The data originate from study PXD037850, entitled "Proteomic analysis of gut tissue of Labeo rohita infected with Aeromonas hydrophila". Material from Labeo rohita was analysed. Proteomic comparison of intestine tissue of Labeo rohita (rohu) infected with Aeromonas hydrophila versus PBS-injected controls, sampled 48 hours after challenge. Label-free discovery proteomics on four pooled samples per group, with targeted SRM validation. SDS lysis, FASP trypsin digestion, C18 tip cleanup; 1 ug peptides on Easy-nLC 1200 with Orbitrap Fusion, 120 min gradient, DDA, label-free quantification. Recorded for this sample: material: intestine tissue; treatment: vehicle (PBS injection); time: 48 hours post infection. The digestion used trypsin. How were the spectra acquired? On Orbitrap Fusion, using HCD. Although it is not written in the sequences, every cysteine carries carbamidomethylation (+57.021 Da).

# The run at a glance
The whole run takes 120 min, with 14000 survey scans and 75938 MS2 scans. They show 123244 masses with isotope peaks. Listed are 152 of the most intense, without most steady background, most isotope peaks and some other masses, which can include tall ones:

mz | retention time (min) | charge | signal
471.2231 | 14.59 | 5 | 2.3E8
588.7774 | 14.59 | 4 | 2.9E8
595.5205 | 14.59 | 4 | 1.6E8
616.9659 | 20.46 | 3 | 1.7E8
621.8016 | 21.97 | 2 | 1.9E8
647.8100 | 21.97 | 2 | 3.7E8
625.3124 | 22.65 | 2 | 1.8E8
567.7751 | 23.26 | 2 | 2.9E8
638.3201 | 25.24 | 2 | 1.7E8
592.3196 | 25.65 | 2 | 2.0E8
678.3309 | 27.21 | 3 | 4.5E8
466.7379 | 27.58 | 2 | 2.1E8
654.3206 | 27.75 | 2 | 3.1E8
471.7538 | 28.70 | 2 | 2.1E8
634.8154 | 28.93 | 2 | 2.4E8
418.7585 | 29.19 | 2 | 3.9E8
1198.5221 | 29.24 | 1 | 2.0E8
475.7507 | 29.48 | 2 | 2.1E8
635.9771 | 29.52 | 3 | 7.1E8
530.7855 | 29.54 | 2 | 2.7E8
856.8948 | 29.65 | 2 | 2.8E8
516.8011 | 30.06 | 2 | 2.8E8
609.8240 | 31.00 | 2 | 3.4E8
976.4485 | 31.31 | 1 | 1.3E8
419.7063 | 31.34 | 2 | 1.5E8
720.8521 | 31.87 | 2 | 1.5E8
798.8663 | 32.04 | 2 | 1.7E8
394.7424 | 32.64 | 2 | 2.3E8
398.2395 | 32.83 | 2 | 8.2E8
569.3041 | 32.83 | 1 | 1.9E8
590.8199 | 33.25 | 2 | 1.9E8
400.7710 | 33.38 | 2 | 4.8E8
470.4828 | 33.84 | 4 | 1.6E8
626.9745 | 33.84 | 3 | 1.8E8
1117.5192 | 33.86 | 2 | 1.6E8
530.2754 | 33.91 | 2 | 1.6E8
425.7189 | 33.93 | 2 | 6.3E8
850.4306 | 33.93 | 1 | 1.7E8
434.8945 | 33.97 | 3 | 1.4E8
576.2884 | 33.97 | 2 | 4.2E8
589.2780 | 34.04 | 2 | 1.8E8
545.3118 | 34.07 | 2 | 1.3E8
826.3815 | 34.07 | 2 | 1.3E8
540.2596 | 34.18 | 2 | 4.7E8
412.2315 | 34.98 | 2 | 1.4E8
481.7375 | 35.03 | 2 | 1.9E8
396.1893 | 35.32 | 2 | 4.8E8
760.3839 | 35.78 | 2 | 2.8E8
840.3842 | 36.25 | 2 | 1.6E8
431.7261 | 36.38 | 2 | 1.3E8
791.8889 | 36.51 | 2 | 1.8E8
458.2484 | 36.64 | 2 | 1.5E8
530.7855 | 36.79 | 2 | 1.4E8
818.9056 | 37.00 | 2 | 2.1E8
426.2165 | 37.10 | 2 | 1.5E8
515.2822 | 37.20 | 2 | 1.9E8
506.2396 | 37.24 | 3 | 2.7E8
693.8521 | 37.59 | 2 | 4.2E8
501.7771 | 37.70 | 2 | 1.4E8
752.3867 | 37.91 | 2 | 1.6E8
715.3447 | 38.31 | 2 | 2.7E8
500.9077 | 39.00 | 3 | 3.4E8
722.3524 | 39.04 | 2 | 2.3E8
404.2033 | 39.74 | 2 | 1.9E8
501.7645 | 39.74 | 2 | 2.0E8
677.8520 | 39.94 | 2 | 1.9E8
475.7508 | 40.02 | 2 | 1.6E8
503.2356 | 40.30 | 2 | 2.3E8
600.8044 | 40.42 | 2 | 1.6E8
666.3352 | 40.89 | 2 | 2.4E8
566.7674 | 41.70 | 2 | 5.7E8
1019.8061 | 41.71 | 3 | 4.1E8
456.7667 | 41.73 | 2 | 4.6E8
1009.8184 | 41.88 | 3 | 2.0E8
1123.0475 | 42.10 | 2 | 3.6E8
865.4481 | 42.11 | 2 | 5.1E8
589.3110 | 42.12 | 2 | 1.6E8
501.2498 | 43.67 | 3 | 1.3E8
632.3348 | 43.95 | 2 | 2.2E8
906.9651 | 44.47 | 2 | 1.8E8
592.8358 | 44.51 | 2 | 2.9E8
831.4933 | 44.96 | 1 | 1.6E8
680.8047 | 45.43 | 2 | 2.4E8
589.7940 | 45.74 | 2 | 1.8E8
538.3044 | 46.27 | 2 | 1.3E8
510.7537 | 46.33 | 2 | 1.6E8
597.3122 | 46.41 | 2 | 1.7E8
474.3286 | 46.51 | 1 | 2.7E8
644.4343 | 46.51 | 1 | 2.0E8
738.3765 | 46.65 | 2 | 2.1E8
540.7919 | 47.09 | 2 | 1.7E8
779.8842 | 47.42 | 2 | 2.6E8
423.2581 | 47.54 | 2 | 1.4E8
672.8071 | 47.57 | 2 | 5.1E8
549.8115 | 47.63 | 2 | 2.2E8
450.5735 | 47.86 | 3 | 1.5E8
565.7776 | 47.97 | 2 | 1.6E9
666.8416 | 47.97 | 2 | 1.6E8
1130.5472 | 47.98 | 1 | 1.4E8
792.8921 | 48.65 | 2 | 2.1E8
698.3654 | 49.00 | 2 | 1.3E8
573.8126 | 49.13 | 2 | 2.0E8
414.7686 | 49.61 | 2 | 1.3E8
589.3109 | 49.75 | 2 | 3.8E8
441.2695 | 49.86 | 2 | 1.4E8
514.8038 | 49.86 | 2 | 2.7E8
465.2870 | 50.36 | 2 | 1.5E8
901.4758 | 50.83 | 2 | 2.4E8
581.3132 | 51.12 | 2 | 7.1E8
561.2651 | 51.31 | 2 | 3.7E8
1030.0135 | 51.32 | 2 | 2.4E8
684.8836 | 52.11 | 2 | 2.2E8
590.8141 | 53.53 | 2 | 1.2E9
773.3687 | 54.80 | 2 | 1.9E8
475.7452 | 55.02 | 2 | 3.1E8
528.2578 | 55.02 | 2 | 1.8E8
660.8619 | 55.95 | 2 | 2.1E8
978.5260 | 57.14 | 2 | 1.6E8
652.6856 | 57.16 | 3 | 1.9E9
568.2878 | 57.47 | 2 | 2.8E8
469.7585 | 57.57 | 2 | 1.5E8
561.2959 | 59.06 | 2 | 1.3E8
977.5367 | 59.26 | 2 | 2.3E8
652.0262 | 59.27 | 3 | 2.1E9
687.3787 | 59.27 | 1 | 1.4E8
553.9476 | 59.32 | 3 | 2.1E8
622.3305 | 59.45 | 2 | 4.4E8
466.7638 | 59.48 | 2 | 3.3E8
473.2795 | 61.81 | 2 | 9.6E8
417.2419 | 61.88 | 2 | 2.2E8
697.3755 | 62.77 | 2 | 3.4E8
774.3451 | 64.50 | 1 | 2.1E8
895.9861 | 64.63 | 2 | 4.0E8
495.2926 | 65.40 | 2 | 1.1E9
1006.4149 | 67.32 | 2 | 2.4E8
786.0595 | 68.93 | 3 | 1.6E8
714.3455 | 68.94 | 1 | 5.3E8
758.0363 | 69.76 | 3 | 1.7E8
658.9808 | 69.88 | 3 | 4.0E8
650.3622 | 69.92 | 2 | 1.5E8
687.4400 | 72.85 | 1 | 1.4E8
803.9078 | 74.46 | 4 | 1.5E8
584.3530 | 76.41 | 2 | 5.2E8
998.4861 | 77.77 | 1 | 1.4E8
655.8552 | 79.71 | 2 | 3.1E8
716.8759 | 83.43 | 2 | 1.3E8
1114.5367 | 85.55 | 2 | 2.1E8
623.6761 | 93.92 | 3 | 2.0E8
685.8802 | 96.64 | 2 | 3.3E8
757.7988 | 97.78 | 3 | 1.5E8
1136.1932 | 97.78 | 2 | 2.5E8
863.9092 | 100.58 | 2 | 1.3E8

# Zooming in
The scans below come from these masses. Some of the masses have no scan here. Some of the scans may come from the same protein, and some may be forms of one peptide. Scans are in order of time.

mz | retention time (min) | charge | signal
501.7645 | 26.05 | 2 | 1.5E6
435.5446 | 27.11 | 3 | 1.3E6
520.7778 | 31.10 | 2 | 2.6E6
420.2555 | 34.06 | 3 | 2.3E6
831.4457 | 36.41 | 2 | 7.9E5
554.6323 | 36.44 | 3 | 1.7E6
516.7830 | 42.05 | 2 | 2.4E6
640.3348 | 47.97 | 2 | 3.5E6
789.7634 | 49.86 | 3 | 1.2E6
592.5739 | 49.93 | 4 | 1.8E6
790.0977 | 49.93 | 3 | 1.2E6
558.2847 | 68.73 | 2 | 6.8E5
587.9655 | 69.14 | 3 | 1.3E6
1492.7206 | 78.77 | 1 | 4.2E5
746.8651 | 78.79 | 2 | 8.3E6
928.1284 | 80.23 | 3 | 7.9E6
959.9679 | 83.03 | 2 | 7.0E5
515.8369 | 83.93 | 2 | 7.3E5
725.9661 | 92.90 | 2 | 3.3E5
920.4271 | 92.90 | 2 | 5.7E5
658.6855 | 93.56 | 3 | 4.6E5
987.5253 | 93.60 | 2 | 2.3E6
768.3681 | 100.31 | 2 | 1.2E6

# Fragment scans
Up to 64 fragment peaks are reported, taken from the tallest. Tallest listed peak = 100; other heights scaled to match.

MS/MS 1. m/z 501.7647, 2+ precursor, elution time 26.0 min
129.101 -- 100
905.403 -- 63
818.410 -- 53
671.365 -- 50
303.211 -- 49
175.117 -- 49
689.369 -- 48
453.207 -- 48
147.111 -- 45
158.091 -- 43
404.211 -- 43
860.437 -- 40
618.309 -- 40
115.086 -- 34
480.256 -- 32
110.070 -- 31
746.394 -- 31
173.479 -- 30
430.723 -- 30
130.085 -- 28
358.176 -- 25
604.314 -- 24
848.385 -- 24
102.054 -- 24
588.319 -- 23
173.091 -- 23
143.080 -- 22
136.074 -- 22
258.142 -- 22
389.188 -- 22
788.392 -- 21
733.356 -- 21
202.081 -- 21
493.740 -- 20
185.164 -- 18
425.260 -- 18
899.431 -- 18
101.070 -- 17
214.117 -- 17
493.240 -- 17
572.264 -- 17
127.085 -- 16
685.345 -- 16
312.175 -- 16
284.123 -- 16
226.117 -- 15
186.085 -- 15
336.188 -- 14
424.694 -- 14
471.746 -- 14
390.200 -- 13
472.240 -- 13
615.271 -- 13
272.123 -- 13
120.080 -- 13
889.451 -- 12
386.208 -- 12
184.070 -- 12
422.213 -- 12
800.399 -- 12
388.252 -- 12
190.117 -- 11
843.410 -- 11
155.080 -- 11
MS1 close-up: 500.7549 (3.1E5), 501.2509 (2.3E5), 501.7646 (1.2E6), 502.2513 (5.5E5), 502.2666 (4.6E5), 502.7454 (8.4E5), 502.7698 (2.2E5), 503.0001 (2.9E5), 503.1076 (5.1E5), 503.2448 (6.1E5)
Peak labels: -
Possible identities: unknown

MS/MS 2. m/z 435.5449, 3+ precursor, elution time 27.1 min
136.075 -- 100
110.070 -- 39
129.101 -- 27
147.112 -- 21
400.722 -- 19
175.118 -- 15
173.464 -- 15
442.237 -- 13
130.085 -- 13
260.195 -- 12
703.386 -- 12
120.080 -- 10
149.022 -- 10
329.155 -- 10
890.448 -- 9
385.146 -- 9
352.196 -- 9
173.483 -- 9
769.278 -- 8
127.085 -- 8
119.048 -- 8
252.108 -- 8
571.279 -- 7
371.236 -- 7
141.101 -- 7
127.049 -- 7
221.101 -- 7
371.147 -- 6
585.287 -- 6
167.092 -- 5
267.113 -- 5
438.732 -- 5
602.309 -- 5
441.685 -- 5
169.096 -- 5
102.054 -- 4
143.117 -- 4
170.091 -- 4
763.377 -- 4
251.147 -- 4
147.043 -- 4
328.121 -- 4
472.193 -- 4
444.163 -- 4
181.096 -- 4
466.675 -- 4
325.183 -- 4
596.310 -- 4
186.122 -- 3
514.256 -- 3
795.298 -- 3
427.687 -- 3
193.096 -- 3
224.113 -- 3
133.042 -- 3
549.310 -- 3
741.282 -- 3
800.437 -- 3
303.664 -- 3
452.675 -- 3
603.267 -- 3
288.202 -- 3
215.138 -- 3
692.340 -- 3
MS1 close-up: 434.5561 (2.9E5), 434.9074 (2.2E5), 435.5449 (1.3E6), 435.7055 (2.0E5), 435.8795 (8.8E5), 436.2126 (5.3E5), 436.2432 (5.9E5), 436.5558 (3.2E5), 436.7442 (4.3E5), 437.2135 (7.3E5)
Peak labels: imm. H at 110.070; y1-H2O at 129.101; y1-NH3 at 130.085; imm. C(cam) at 133.042; imm. Y at 136.075; y1 at 147.112; a2 at 193.096; int(GGH) at 252.108; y2 at 260.195; b8^2 at 466.675; b5 at 472.193; y8^2 at 514.256; y10^2 at 571.279; y7 at 890.448
Possible identities: {"YGGHGYCHILK": 0.99}

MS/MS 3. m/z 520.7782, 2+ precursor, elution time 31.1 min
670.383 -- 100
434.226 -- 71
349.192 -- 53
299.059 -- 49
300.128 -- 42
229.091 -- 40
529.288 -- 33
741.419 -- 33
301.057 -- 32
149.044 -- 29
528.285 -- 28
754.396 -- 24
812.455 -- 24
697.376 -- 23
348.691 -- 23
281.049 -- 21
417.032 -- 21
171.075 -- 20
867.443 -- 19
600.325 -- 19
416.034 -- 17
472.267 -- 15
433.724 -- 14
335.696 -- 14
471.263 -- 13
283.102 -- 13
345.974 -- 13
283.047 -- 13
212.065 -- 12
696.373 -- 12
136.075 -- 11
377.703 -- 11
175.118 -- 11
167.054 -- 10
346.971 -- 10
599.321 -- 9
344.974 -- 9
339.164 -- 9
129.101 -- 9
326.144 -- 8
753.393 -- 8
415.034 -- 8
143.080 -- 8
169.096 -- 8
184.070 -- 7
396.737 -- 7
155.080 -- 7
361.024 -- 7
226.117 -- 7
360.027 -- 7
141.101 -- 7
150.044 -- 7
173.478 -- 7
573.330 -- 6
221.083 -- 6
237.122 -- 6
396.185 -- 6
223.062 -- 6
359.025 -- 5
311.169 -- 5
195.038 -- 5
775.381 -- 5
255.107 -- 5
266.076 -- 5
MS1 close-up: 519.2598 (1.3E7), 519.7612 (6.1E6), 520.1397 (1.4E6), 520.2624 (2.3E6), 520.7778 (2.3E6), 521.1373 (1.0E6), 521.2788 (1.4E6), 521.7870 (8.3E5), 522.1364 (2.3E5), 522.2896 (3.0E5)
Peak labels: y1 at 175.118; b2-NH3 at 212.065; int(APG) at 226.117; b2 at 229.091; b3-NH3 at 283.102; b3 at 300.128; y6^2 at 335.696; y5 at 573.330; y6 at 670.383; y7 at 741.419; y8 at 812.455
Possible identities: {"NNAAPGEVIR": 0.99}

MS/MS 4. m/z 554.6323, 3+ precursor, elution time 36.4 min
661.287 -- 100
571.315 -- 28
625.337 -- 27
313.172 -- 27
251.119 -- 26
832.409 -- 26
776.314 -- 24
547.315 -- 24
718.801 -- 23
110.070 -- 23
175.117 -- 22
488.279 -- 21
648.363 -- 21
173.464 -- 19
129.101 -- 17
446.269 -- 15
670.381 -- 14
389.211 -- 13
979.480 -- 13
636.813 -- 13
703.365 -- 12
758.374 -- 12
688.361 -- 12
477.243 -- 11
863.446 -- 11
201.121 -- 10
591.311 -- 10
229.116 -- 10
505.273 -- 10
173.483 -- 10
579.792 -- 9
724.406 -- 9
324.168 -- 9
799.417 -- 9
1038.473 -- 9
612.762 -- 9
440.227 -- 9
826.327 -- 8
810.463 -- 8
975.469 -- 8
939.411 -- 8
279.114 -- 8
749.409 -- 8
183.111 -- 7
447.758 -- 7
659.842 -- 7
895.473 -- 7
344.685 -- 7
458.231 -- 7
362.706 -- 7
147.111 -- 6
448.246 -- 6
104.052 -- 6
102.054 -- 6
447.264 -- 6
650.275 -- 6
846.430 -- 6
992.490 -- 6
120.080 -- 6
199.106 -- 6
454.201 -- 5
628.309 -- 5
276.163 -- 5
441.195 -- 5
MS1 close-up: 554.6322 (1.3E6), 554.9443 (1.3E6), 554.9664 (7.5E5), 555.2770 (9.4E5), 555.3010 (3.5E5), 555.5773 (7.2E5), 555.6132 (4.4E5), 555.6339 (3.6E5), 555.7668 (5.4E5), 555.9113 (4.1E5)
Peak labels: imm. E at 102.054; b3-H2O^2 at 120.080; y1 at 175.117; b2-NH3 at 183.111; y2 at 276.163; b6-H2O at 440.227; y4 at 446.269; b6 at 458.231; y5 at 547.315; b7 at 571.315; b14-H2O^2 at 628.309; y6 at 648.363; b8 at 670.381; y14^2 at 703.365; y7 at 749.409; b9 at 799.417; y8-NH3 at 846.430; y8 at 863.446; y9-NH3 at 975.469; y9 at 992.490
Possible identities: {"KAGGGSIVENTTTGITR": 0.99}

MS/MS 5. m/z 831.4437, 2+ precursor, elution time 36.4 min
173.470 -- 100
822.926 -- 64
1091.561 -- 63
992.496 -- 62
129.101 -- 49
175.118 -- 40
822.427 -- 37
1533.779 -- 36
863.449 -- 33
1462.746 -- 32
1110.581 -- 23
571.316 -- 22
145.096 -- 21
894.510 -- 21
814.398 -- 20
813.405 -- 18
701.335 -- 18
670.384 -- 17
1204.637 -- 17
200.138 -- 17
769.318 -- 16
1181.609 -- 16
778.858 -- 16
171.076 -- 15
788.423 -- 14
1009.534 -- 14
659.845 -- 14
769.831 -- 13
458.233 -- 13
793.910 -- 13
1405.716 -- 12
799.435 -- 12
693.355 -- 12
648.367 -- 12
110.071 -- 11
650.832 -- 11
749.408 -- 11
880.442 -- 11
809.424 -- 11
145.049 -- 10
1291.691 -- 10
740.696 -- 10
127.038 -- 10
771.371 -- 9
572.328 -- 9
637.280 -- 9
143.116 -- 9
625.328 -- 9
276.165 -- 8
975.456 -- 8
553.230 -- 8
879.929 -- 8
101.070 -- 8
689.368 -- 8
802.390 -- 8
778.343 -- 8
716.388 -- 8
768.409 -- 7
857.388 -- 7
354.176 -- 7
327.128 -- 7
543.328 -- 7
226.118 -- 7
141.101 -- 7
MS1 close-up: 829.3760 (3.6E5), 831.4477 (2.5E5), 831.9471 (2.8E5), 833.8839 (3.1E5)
Same neutral mass as scan 4, at another charge and at about the same time. Shared peaks include scan 4's b7, b8, y1, y2, y6, y7, y8 and y9.
Peak labels: y1 at 175.118; b2 at 200.138; y2 at 276.165; b5-NH3 at 354.176; b6 at 458.233; b7 at 571.316; y6 at 648.367; b8 at 670.384; y7 at 749.408; prec-H2O^2 at 822.427; prec-NH3^2 at 822.926; y8 at 863.449; y9 at 992.496; y10 at 1091.561; y11 at 1204.637; y14 at 1405.716; y15 at 1462.746; y16 at 1533.779
Possible identities: {"KAGGGSIVENTTTGITR": 0.99}

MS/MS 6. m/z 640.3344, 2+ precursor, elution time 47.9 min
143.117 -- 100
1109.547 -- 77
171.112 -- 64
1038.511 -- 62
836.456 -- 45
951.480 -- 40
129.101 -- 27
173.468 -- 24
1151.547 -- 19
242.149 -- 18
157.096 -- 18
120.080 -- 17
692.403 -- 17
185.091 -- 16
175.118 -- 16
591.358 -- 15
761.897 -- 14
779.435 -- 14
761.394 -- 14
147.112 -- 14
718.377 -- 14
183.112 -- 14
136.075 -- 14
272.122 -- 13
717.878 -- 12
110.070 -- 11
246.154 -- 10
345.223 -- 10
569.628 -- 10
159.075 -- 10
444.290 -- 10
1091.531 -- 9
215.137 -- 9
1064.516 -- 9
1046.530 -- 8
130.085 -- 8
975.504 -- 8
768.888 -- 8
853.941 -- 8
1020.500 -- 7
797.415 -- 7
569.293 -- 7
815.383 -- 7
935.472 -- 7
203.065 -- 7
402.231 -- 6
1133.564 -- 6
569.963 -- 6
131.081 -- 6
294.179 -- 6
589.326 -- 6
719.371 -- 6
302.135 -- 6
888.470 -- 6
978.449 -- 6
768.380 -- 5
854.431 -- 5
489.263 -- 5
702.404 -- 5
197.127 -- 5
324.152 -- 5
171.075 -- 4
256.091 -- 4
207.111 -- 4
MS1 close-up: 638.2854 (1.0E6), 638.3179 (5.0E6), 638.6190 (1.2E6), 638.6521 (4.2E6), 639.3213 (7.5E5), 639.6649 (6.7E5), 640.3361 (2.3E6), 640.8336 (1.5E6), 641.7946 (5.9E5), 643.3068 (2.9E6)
Peak labels: imm. F at 120.080; int(AS-CO) at 131.081; a2 at 143.117; int(AS) at 159.075; b2 at 171.112; y1 at 175.118; int(SD) at 203.065; b3 at 242.149; y2 at 246.154; y3 at 345.223; y4 at 444.290; y5 at 591.358; y6 at 692.403; y7 at 779.435; y8 at 836.456; y9 at 951.480; y10-H2O at 1020.500; y10 at 1038.511; y11-H2O at 1091.531; y11 at 1109.547
Possible identities: {"AVASDGSTFVVAR": 0.99}

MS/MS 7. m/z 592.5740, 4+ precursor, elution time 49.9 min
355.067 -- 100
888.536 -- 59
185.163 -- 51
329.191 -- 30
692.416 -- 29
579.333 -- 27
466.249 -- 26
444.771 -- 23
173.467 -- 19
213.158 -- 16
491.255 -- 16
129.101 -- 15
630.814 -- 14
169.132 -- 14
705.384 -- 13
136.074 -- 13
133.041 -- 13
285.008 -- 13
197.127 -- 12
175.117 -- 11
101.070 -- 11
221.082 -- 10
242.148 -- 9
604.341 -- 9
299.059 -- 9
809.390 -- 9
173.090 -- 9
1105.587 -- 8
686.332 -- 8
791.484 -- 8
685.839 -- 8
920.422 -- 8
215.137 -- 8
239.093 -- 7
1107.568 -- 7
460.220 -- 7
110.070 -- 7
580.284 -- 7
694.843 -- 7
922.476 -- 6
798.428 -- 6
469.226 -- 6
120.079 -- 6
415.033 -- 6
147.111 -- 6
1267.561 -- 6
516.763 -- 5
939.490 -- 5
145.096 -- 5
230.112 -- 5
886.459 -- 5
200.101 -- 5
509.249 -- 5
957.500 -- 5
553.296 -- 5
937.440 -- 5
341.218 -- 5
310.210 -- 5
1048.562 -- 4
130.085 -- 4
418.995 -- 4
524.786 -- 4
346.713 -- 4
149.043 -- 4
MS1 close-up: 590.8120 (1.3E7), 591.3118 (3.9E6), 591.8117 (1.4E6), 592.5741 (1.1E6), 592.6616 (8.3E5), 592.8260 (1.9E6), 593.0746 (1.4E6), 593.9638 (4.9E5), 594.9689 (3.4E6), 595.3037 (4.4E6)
Peak labels: imm. Q at 101.070; imm. H at 110.070; imm. C(cam) at 133.041; int(AT-CO) at 145.096; int(PV-CO) at 169.132; int(AT) at 173.090; y1 at 175.117; a2 at 185.163; int(PV) at 197.127; int(QA) at 200.101; b2 at 213.158; int(QT) at 230.112; int(LQ) at 242.148; int(PVI) at 310.210; y3 at 329.191; b3 at 341.218; y6^2 at 346.713; y8^2 at 444.771; y4 at 466.249; y9^2 at 524.786; y10^2 at 553.296; y5 at 579.333; y6 at 692.416; y7 at 791.484; b17-NH3^2 at 886.459; y8 at 888.536; y9 at 1048.562; y10 at 1105.587
Possible identities: {"VLQATAHAQTQLGCPVIIHPGR": 0.99}

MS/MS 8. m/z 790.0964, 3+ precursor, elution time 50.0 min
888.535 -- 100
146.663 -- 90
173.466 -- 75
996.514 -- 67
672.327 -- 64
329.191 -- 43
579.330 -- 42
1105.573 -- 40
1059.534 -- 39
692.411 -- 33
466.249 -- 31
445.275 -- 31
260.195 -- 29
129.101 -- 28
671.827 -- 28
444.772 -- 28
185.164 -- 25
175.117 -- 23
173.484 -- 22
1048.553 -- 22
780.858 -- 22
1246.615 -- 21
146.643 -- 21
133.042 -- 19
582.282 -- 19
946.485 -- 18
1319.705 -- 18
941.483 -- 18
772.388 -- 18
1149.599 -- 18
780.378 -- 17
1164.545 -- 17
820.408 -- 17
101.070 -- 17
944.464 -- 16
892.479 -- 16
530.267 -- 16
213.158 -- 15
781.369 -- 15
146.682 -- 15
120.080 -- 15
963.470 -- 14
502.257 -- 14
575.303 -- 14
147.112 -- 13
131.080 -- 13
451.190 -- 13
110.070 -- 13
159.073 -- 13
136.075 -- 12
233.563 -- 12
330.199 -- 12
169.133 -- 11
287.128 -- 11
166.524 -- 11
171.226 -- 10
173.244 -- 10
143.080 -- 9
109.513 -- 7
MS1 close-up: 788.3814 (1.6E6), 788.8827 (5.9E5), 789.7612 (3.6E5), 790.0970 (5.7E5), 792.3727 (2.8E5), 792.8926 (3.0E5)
Peak labels: imm. Q at 101.070; imm. H at 110.070; imm. C(cam) at 133.042; y1 at 175.117; a2 at 185.164; b2 at 213.158; y3 at 329.191; y8^2 at 444.772; y8^2+i at 445.275; y4 at 466.249; b10-H2O^2 at 502.257; b11^2 at 575.303; y5 at 579.330; y6 at 692.411; b15-NH3^2 at 780.378; y8 at 888.535; y16^2 at 892.479; y9 at 1048.553; y10 at 1105.573; b11 at 1149.599; b13 at 1319.705
Possible identities: {"VLQATAHAQTQLGCPVIIHPGR picked at isotope +1": 0.99}

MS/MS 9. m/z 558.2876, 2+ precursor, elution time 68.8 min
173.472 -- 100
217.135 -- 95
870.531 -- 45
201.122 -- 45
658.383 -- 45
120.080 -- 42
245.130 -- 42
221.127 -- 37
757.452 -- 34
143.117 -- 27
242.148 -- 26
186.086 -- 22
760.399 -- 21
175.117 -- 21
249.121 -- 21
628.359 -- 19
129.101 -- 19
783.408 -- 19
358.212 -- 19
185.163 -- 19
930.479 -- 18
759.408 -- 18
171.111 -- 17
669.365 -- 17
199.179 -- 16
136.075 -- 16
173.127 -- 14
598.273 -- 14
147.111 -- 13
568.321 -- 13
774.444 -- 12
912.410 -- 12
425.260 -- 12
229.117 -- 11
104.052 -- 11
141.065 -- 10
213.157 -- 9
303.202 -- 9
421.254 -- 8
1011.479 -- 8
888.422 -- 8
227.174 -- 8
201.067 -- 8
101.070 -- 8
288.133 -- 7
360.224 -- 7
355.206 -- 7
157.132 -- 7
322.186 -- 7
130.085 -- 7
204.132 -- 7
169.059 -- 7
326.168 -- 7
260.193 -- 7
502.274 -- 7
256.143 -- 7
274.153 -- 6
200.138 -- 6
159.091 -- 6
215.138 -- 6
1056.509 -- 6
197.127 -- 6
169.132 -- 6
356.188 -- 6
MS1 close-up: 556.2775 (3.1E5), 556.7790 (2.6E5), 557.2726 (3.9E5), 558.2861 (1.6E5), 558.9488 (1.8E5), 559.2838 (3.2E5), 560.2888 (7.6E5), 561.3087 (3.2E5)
Peak labels: imm. F at 120.080; b2-NH3 at 169.059; y1 at 175.117; b2 at 186.086; y2 at 322.186; y3 at 421.254; y4 at 568.321; y5 at 669.365; y6 at 783.408; y7 at 930.479
Possible identities: {"ANFNTFVFR": 0.99}

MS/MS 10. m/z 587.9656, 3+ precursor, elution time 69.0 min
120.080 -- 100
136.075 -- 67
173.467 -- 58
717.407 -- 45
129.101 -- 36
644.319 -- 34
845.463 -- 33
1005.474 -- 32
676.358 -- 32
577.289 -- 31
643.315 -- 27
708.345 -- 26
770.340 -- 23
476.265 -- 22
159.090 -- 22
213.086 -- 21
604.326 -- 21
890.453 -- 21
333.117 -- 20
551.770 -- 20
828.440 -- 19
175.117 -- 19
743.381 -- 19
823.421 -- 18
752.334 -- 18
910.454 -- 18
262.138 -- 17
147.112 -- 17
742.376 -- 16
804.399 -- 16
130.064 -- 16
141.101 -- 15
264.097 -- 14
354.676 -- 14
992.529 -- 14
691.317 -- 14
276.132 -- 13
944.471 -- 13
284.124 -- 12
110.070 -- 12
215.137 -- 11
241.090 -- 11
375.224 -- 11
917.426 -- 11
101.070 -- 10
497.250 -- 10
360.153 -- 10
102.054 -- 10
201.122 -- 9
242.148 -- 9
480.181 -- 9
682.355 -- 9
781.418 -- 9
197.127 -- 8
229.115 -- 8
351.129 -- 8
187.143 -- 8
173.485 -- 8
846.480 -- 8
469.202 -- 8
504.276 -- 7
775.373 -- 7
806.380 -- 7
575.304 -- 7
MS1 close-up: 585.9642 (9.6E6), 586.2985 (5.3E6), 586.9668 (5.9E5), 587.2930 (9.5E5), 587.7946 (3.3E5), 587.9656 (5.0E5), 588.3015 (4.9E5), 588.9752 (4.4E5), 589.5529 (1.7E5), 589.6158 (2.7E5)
Peak labels: imm. Q at 101.070; a1 at 102.054; imm. F at 120.080; y1-H2O at 129.101; y1 at 147.112; imm. W at 159.090; y2 at 262.138; b6-NH3^2 at 284.124; y3 at 375.224; b5-H2O at 469.202; y4 at 476.265; y5 at 604.326; y6 at 717.407; b7-H2O at 752.334; b7 at 770.340; y7-NH3 at 828.440; y7 at 845.463; y8 at 992.529
Possible identities: {"EKGDGPWFQIQTLDK": 0.99}

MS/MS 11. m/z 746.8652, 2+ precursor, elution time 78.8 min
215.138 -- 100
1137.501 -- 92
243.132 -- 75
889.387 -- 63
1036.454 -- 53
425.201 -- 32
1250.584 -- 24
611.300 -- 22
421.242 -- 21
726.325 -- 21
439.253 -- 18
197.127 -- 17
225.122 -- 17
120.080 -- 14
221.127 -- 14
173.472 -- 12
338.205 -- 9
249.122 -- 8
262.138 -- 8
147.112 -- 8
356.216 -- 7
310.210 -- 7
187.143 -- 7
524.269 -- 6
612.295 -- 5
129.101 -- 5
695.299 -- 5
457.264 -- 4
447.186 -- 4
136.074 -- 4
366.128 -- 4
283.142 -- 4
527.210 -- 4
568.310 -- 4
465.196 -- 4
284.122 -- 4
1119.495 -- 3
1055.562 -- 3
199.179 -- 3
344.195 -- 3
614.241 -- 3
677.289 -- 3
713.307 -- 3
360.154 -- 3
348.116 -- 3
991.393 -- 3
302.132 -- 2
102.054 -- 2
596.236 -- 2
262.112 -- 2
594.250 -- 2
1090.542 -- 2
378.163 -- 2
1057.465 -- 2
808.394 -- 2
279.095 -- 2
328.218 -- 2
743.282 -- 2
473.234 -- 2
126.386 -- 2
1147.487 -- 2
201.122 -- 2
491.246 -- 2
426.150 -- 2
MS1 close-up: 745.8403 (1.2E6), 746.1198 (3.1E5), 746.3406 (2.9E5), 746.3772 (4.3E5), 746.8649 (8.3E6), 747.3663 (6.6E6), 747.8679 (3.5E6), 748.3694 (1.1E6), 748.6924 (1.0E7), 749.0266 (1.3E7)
Peak labels: a1 at 102.054; imm. F at 120.080; y1-H2O at 129.101; imm. Y at 136.074; y1 at 147.112; a2 at 215.138; int(TF-CO) at 221.127; b2-H2O at 225.122; b2 at 243.132; int(TF) at 249.122; y2 at 262.138; int(YD) at 279.095; int(DSV-H2O) at 284.122; int(DSV) at 302.132; a3 at 328.218; b3-H2O at 338.205; int(YDS-H2O) at 348.116; b3 at 356.216; int(YDS) at 366.128; int(VYD) at 378.163; y3 at 425.201; b4-H2O at 439.253; b4 at 457.264; int(YDSV) at 465.196; y4 at 524.269; int(TFYD) at 527.210; y5 at 611.300; y6 at 726.325; y7 at 889.387; y8 at 1036.454; y9-H2O at 1119.495; y9 at 1137.501; y10 at 1250.584
Possible identities: {"ELITFYDSVYDK": 0.99}

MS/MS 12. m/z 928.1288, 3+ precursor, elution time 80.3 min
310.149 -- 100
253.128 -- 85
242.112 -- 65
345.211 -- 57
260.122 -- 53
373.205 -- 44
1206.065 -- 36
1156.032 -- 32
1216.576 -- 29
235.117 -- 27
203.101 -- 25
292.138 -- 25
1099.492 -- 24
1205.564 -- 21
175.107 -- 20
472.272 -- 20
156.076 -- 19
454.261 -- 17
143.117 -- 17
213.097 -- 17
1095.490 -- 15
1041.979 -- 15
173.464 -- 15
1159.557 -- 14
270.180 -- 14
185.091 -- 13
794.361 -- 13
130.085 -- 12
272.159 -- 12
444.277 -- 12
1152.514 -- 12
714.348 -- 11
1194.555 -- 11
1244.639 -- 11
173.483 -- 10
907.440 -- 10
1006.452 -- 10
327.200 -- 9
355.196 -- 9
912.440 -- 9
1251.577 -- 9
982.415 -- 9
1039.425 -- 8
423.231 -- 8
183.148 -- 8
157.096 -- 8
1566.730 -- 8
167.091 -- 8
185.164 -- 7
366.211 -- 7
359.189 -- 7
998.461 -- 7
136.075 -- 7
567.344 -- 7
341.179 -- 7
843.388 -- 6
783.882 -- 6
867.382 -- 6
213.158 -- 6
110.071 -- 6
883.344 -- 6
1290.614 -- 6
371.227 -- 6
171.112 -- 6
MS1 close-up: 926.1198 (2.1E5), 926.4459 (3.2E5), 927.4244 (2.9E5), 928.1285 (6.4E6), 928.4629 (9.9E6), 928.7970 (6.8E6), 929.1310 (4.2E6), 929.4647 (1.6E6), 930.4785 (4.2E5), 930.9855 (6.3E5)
Peak labels: -
Possible identities: unidentified

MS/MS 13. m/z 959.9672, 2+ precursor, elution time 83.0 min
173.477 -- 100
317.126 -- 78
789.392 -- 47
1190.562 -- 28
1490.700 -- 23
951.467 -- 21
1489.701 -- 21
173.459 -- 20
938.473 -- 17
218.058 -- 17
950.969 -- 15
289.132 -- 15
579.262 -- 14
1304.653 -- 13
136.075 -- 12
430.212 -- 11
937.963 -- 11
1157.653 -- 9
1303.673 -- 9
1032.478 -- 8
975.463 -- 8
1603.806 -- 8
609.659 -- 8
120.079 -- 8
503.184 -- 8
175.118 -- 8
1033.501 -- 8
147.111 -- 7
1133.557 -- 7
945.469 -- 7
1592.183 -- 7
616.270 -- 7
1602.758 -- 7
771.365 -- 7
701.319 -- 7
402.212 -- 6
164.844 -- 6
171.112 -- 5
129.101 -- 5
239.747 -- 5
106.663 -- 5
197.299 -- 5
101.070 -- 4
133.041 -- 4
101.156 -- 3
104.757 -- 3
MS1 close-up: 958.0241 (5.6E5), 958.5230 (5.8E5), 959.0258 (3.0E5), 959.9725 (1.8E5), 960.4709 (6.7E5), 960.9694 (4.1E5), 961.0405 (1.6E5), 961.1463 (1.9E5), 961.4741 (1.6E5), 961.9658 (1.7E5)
Peak labels: y1-H2O at 129.101; a1 at 133.041; y1 at 147.111; int(IG) at 171.112; b2 at 218.058; a3 at 289.132; b3 at 317.126; a4 at 402.212; b4 at 430.212; y5 at 579.262; b6 at 616.270; y7 at 789.392; prec-H2O^2 at 950.969; prec-NH3^2 at 951.467; y8 at 975.463; y9 at 1032.478; y10 at 1133.557; y11 at 1190.562; y12 at 1303.673; y14 at 1489.701; y14+i at 1490.700; y15 at 1602.758
Possible identities: {"CGVIGEIGTGWPITDSEK": 0.99}

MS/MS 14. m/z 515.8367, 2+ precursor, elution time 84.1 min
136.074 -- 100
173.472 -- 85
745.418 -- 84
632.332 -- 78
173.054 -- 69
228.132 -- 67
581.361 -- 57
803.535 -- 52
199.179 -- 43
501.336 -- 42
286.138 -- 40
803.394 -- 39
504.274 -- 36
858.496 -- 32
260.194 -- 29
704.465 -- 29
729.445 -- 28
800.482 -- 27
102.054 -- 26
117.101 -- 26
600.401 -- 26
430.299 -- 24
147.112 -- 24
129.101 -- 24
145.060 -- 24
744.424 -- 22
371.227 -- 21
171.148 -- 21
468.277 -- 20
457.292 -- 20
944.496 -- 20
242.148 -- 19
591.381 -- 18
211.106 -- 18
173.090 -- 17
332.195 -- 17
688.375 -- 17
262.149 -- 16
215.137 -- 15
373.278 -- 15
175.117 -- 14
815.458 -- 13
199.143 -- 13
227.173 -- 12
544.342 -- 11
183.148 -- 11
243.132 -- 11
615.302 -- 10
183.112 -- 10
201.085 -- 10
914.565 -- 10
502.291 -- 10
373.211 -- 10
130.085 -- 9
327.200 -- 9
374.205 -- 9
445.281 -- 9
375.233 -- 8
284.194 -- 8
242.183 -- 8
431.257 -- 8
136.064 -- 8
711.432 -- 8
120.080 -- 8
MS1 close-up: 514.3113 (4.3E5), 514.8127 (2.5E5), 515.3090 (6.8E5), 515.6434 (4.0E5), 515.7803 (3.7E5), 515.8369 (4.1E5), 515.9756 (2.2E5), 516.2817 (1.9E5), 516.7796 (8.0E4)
Peak labels: imm. F at 120.080; y1-H2O at 129.101; y1-NH3 at 130.085; y1 at 147.112; b2-NH3 at 211.106; b2 at 228.132; y2 at 260.194; b3 at 327.200; y3 at 373.278; y5 at 591.381; y6 at 704.465; y7 at 803.535; y8-NH3 at 914.565
Possible identities: {"VQVLAFLIK": 0.99}
Looks chimeric with: KLEPIYAEVAGLLK (3+, m/z 515.31): b2 at 242.183; b3 at 371.227; y4 at 430.299; b4 at 468.277; y5 at 501.336; b5 at 581.361; y6 at 600.401; y7 at 729.445; b6 at 744.424; y8 at 800.482; b7 at 815.458; b8 at 944.496

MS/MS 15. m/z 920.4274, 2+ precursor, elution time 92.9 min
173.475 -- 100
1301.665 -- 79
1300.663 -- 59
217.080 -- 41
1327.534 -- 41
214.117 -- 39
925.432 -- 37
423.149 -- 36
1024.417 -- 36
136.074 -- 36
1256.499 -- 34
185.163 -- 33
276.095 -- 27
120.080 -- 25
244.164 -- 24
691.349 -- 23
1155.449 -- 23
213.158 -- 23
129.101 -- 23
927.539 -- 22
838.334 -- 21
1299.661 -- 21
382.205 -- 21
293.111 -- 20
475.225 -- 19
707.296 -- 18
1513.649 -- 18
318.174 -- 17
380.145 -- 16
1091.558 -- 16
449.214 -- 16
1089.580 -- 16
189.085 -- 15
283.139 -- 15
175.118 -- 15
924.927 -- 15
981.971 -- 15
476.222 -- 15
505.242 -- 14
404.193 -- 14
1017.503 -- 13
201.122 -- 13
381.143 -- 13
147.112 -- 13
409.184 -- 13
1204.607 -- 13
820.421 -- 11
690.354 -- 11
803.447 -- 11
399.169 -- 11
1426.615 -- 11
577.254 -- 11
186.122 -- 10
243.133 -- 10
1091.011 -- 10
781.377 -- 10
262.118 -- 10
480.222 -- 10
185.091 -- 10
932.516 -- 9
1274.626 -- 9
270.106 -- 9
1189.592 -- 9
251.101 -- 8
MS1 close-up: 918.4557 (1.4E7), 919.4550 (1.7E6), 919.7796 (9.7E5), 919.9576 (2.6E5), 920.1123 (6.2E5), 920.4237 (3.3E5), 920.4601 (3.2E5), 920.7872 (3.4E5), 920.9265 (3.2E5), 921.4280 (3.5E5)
Peak labels: y1-H2O at 129.101; y1 at 147.112; a3 at 186.122; b3 at 214.117; y2 at 244.164; y3 at 404.193; y4 at 505.242; y6 at 707.296; y7 at 838.334; y8 at 1024.417; y9 at 1155.449; y10 at 1256.499; y11 at 1327.534; y12 at 1426.615; y13 at 1513.649
Possible identities: {"GGVLSVATMWMSDTCPK": 0.99}

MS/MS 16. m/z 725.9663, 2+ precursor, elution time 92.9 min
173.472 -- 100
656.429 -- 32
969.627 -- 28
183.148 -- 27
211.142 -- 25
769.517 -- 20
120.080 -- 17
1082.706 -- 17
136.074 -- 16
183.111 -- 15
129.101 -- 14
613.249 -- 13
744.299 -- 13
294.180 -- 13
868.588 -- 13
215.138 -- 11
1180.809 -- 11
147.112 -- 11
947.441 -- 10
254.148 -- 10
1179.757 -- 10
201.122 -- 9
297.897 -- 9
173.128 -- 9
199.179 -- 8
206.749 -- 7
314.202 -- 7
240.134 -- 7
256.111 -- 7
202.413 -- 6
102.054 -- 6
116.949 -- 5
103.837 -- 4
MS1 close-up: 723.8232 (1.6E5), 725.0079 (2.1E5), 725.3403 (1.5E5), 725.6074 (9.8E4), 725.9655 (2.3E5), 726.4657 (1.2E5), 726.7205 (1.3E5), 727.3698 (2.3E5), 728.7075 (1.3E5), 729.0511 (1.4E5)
Peak labels: y1-H2O at 129.101; y1 at 147.112; a2 at 173.128; b2-H2O at 183.111; b2 at 201.122; b3-H2O at 254.148; y6 at 656.429; y7 at 769.517; y8 at 868.588; y9 at 969.627; y10 at 1082.706; y11 at 1179.757
Possible identities: {"LSAPLTVLPLVSIK": 0.99}

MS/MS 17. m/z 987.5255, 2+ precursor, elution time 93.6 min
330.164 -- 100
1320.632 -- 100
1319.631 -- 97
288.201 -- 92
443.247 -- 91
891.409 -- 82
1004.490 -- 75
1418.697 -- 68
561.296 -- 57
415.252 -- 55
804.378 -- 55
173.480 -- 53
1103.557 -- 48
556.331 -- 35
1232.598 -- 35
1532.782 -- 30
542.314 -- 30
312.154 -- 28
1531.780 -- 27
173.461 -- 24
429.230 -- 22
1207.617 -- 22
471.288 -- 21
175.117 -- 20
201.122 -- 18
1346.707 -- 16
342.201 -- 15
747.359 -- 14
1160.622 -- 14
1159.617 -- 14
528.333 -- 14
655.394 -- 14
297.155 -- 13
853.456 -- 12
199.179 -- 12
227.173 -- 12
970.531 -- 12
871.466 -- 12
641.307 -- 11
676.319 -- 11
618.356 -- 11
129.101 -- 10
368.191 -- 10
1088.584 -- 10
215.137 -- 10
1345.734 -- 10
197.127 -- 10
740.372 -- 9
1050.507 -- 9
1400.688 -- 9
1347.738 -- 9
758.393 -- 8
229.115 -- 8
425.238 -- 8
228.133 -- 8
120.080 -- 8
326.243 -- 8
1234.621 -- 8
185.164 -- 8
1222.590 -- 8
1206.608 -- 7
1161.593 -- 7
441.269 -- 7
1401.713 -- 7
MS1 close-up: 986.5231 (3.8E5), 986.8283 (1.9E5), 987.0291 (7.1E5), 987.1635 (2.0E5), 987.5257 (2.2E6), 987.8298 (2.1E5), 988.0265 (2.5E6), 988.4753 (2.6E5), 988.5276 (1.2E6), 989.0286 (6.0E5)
Peak labels: y1 at 175.117; b2-H2O at 197.127; int(II-CO) at 199.179; int(LS) at 201.122; b2 at 215.137; int(II) at 227.173; int(DI) at 229.115; y2 at 288.201; b3-H2O at 312.154; int(IIV) at 326.243; b3 at 330.164; int(DII) at 342.201; a4 at 415.252; b4-H2O at 425.238; int(IVSE) at 429.230; int(DIIV) at 441.269; b4 at 443.247; a5 at 528.333; b5 at 556.331; y5 at 561.296; b6 at 655.394; y6 at 676.319; y7 at 747.359; y8 at 804.378; b8-H2O at 853.456; b8 at 871.466; y9 at 891.409; b9 at 970.531; y10 at 1004.490; y11 at 1103.557; y12 at 1232.598; y13 at 1319.631; y13+i at 1320.632; y14-H2O at 1400.688; y14 at 1418.697; y15 at 1531.780; y15+i at 1532.782
Possible identities: {"LTDIIVSEVLSGADGTDIR": 0.99}

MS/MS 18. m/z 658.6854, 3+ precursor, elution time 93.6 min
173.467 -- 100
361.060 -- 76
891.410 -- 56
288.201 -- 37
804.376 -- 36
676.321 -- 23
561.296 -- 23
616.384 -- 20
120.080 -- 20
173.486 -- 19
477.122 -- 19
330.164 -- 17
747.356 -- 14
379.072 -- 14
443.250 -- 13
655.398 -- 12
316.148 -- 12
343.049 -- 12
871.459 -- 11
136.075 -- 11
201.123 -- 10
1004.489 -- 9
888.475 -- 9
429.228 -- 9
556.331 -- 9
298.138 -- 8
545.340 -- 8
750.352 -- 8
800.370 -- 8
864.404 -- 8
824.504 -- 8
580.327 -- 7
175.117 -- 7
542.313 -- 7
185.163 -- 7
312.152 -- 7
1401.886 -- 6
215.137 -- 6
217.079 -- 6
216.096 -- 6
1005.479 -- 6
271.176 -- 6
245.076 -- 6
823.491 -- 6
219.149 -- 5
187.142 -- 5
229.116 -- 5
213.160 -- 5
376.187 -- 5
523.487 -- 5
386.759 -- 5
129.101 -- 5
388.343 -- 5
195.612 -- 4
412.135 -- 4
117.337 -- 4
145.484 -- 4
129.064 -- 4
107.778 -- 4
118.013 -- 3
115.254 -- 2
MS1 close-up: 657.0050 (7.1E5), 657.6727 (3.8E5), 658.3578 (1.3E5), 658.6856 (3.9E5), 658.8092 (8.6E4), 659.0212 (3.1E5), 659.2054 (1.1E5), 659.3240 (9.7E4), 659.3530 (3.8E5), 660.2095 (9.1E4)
The same neutral mass as scan 17, at another charge and at about the same time. The peaks in common include that scan's y1, y2, y5, y6, y7, y8, y9 and y10.
Peak labels: y1 at 175.117; a2 at 187.142; b2 at 215.137; int(SGA) at 216.096; y2-NH3 at 271.176; y2 at 288.201; int(VSE-H2O) at 298.138; b3-H2O at 312.152; int(VSE) at 316.148; b3 at 330.164; int(IVSE) at 429.228; b4 at 443.250; b5 at 556.331; y5 at 561.296; b6 at 655.398; y6 at 676.321; y7 at 747.356; y8 at 804.376; b8 at 871.459; y9 at 891.410; y10 at 1004.489
Possible identities: {"LTDIIVSEVLSGADGTDIR": 0.99}

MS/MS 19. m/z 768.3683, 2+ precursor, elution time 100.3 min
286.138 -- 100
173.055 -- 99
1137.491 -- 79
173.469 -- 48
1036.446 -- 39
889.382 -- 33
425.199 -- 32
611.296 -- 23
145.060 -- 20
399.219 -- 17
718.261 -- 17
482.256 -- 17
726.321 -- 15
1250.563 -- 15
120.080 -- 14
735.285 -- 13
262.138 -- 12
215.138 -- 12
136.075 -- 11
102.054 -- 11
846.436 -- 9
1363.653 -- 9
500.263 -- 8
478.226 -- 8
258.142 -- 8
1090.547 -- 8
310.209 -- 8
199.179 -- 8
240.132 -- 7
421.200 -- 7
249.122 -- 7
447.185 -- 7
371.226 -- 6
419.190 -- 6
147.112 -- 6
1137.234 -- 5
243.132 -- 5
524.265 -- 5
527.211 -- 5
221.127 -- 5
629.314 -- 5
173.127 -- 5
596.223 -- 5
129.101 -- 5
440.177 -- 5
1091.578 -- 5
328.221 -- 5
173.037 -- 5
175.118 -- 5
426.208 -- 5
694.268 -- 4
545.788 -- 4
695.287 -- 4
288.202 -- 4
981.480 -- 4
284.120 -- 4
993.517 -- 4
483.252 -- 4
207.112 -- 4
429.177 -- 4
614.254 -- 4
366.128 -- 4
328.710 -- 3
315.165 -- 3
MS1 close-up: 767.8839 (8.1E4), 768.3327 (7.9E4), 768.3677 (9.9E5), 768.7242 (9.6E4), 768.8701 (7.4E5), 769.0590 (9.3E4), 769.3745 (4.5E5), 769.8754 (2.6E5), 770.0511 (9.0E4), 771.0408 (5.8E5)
Against scan 11, this peptide measures about 43.01 Da heavier. The peaks in common include that scan's y3, y4, y5, y6, y7, y8, y9 and y10. Moved by the same mass: scan 11's b2 to 286.138, b3 to 399.219, b4 to 500.263.
Peak labels: imm. E at 102.054; imm. F at 120.080; y1-H2O at 129.101; imm. Y at 136.075; a1 at 145.060; y1 at 147.112; b1 at 173.055; int(IT) at 215.138; int(TF-CO) at 221.127; int(TF) at 249.122; a2 at 258.142; y2 at 262.138; b2 at 286.138; int(LIT-H2O) at 310.209; int(LIT) at 328.221; int(YDS) at 366.128; a3 at 371.226; b3 at 399.219; y3 at 425.199; b4-H2O at 482.256; b4 at 500.263; y4 at 524.265; y5 at 611.296; b5-H2O at 629.314; y6 at 726.321; y7 at 889.382; y8 at 1036.446; y9 at 1137.491; y10 at 1250.563; y11 at 1363.653
Possible identities: {"[+43.0058]-ELITFYDSVYDK": 0.90}

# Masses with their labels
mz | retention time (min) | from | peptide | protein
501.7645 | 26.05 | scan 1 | unlabelled | -
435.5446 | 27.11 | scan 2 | YGGHGYCHILK | N-acetyltaurine hydrolase (A0A498NZP2)
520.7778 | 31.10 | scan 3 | NNAAPGEVIR | N-acetyltaurine hydrolase (A0A498NZP2)
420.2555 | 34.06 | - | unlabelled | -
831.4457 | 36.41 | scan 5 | KAGGGSIVENTTTGITR | N-acetyltaurine hydrolase (A0A498NZP2)
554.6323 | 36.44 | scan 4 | KAGGGSIVENTTTGITR | N-acetyltaurine hydrolase (A0A498NZP2)
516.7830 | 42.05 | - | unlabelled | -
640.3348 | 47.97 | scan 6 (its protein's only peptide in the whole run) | AVASDGSTFVVAR | Golgi-associated plant pathogenesis-related protein 1 (A0A498NDJ7) (rests on one peptide)
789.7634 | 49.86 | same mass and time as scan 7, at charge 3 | VLQATAHAQTQLGCPVIIHPGR | N-acetyltaurine hydrolase (A0A498NZP2)
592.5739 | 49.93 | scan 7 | VLQATAHAQTQLGCPVIIHPGR | N-acetyltaurine hydrolase (A0A498NZP2)
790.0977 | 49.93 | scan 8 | VLQATAHAQTQLGCPVIIHPGR picked at isotope +1 | N-acetyltaurine hydrolase (A0A498NZP2)
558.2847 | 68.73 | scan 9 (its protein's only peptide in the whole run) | ANFNTFVFR | Replication protein A subunit (A0A498LHR7) (rests on one peptide)
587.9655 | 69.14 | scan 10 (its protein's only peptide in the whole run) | EKGDGPWFQIQTLDK | Ubiquitin carboxyl-terminal hydrolase 13 (A0ABQ8MNX9) (rests on one peptide)
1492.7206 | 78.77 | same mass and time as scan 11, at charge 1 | ELITFYDSVYDK | CD81 protein (A0ABQ8MID2)
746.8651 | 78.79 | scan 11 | ELITFYDSVYDK | CD81 protein (A0ABQ8MID2)
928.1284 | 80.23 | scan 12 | unlabelled | -
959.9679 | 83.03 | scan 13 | CGVIGEIGTGWPITDSEK | N-acetyltaurine hydrolase (A0A498NZP2)
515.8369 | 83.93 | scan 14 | VQVLAFLIK | N-acetyltaurine hydrolase (A0A498NZP2)
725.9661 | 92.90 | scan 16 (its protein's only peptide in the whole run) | LSAPLTVLPLVSIK | Cystathionine beta-synthase (A0A498L8W6) (rests on one peptide)
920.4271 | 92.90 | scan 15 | GGVLSVATMWMSDTCPK | CD81 protein (A0ABQ8MID2)
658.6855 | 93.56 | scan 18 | LTDIIVSEVLSGADGTDIR | N-acetyltaurine hydrolase (A0A498NZP2)
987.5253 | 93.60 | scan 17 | LTDIIVSEVLSGADGTDIR | N-acetyltaurine hydrolase (A0A498NZP2)
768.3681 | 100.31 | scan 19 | [+43.0058]-ELITFYDSVYDK | CD81 protein (A0ABQ8MID2)

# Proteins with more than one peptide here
- Scans 2, 3, 4, 5, 7, 8, 13, 14, 17 and 18: 7 peptides of N-acetyltaurine hydrolase (ROHU_002133, A0A498NZP2). These scans cover residues 89-105, 145-181, 183-214, 278-286 and 308-318 of its 349 residues.
- Scans 11, 15 and 19: 2 peptides of CD81 protein (H4Q32_001536, A0ABQ8MID2). These scans cover residues 51-62 and 92-108 of its 132 residues.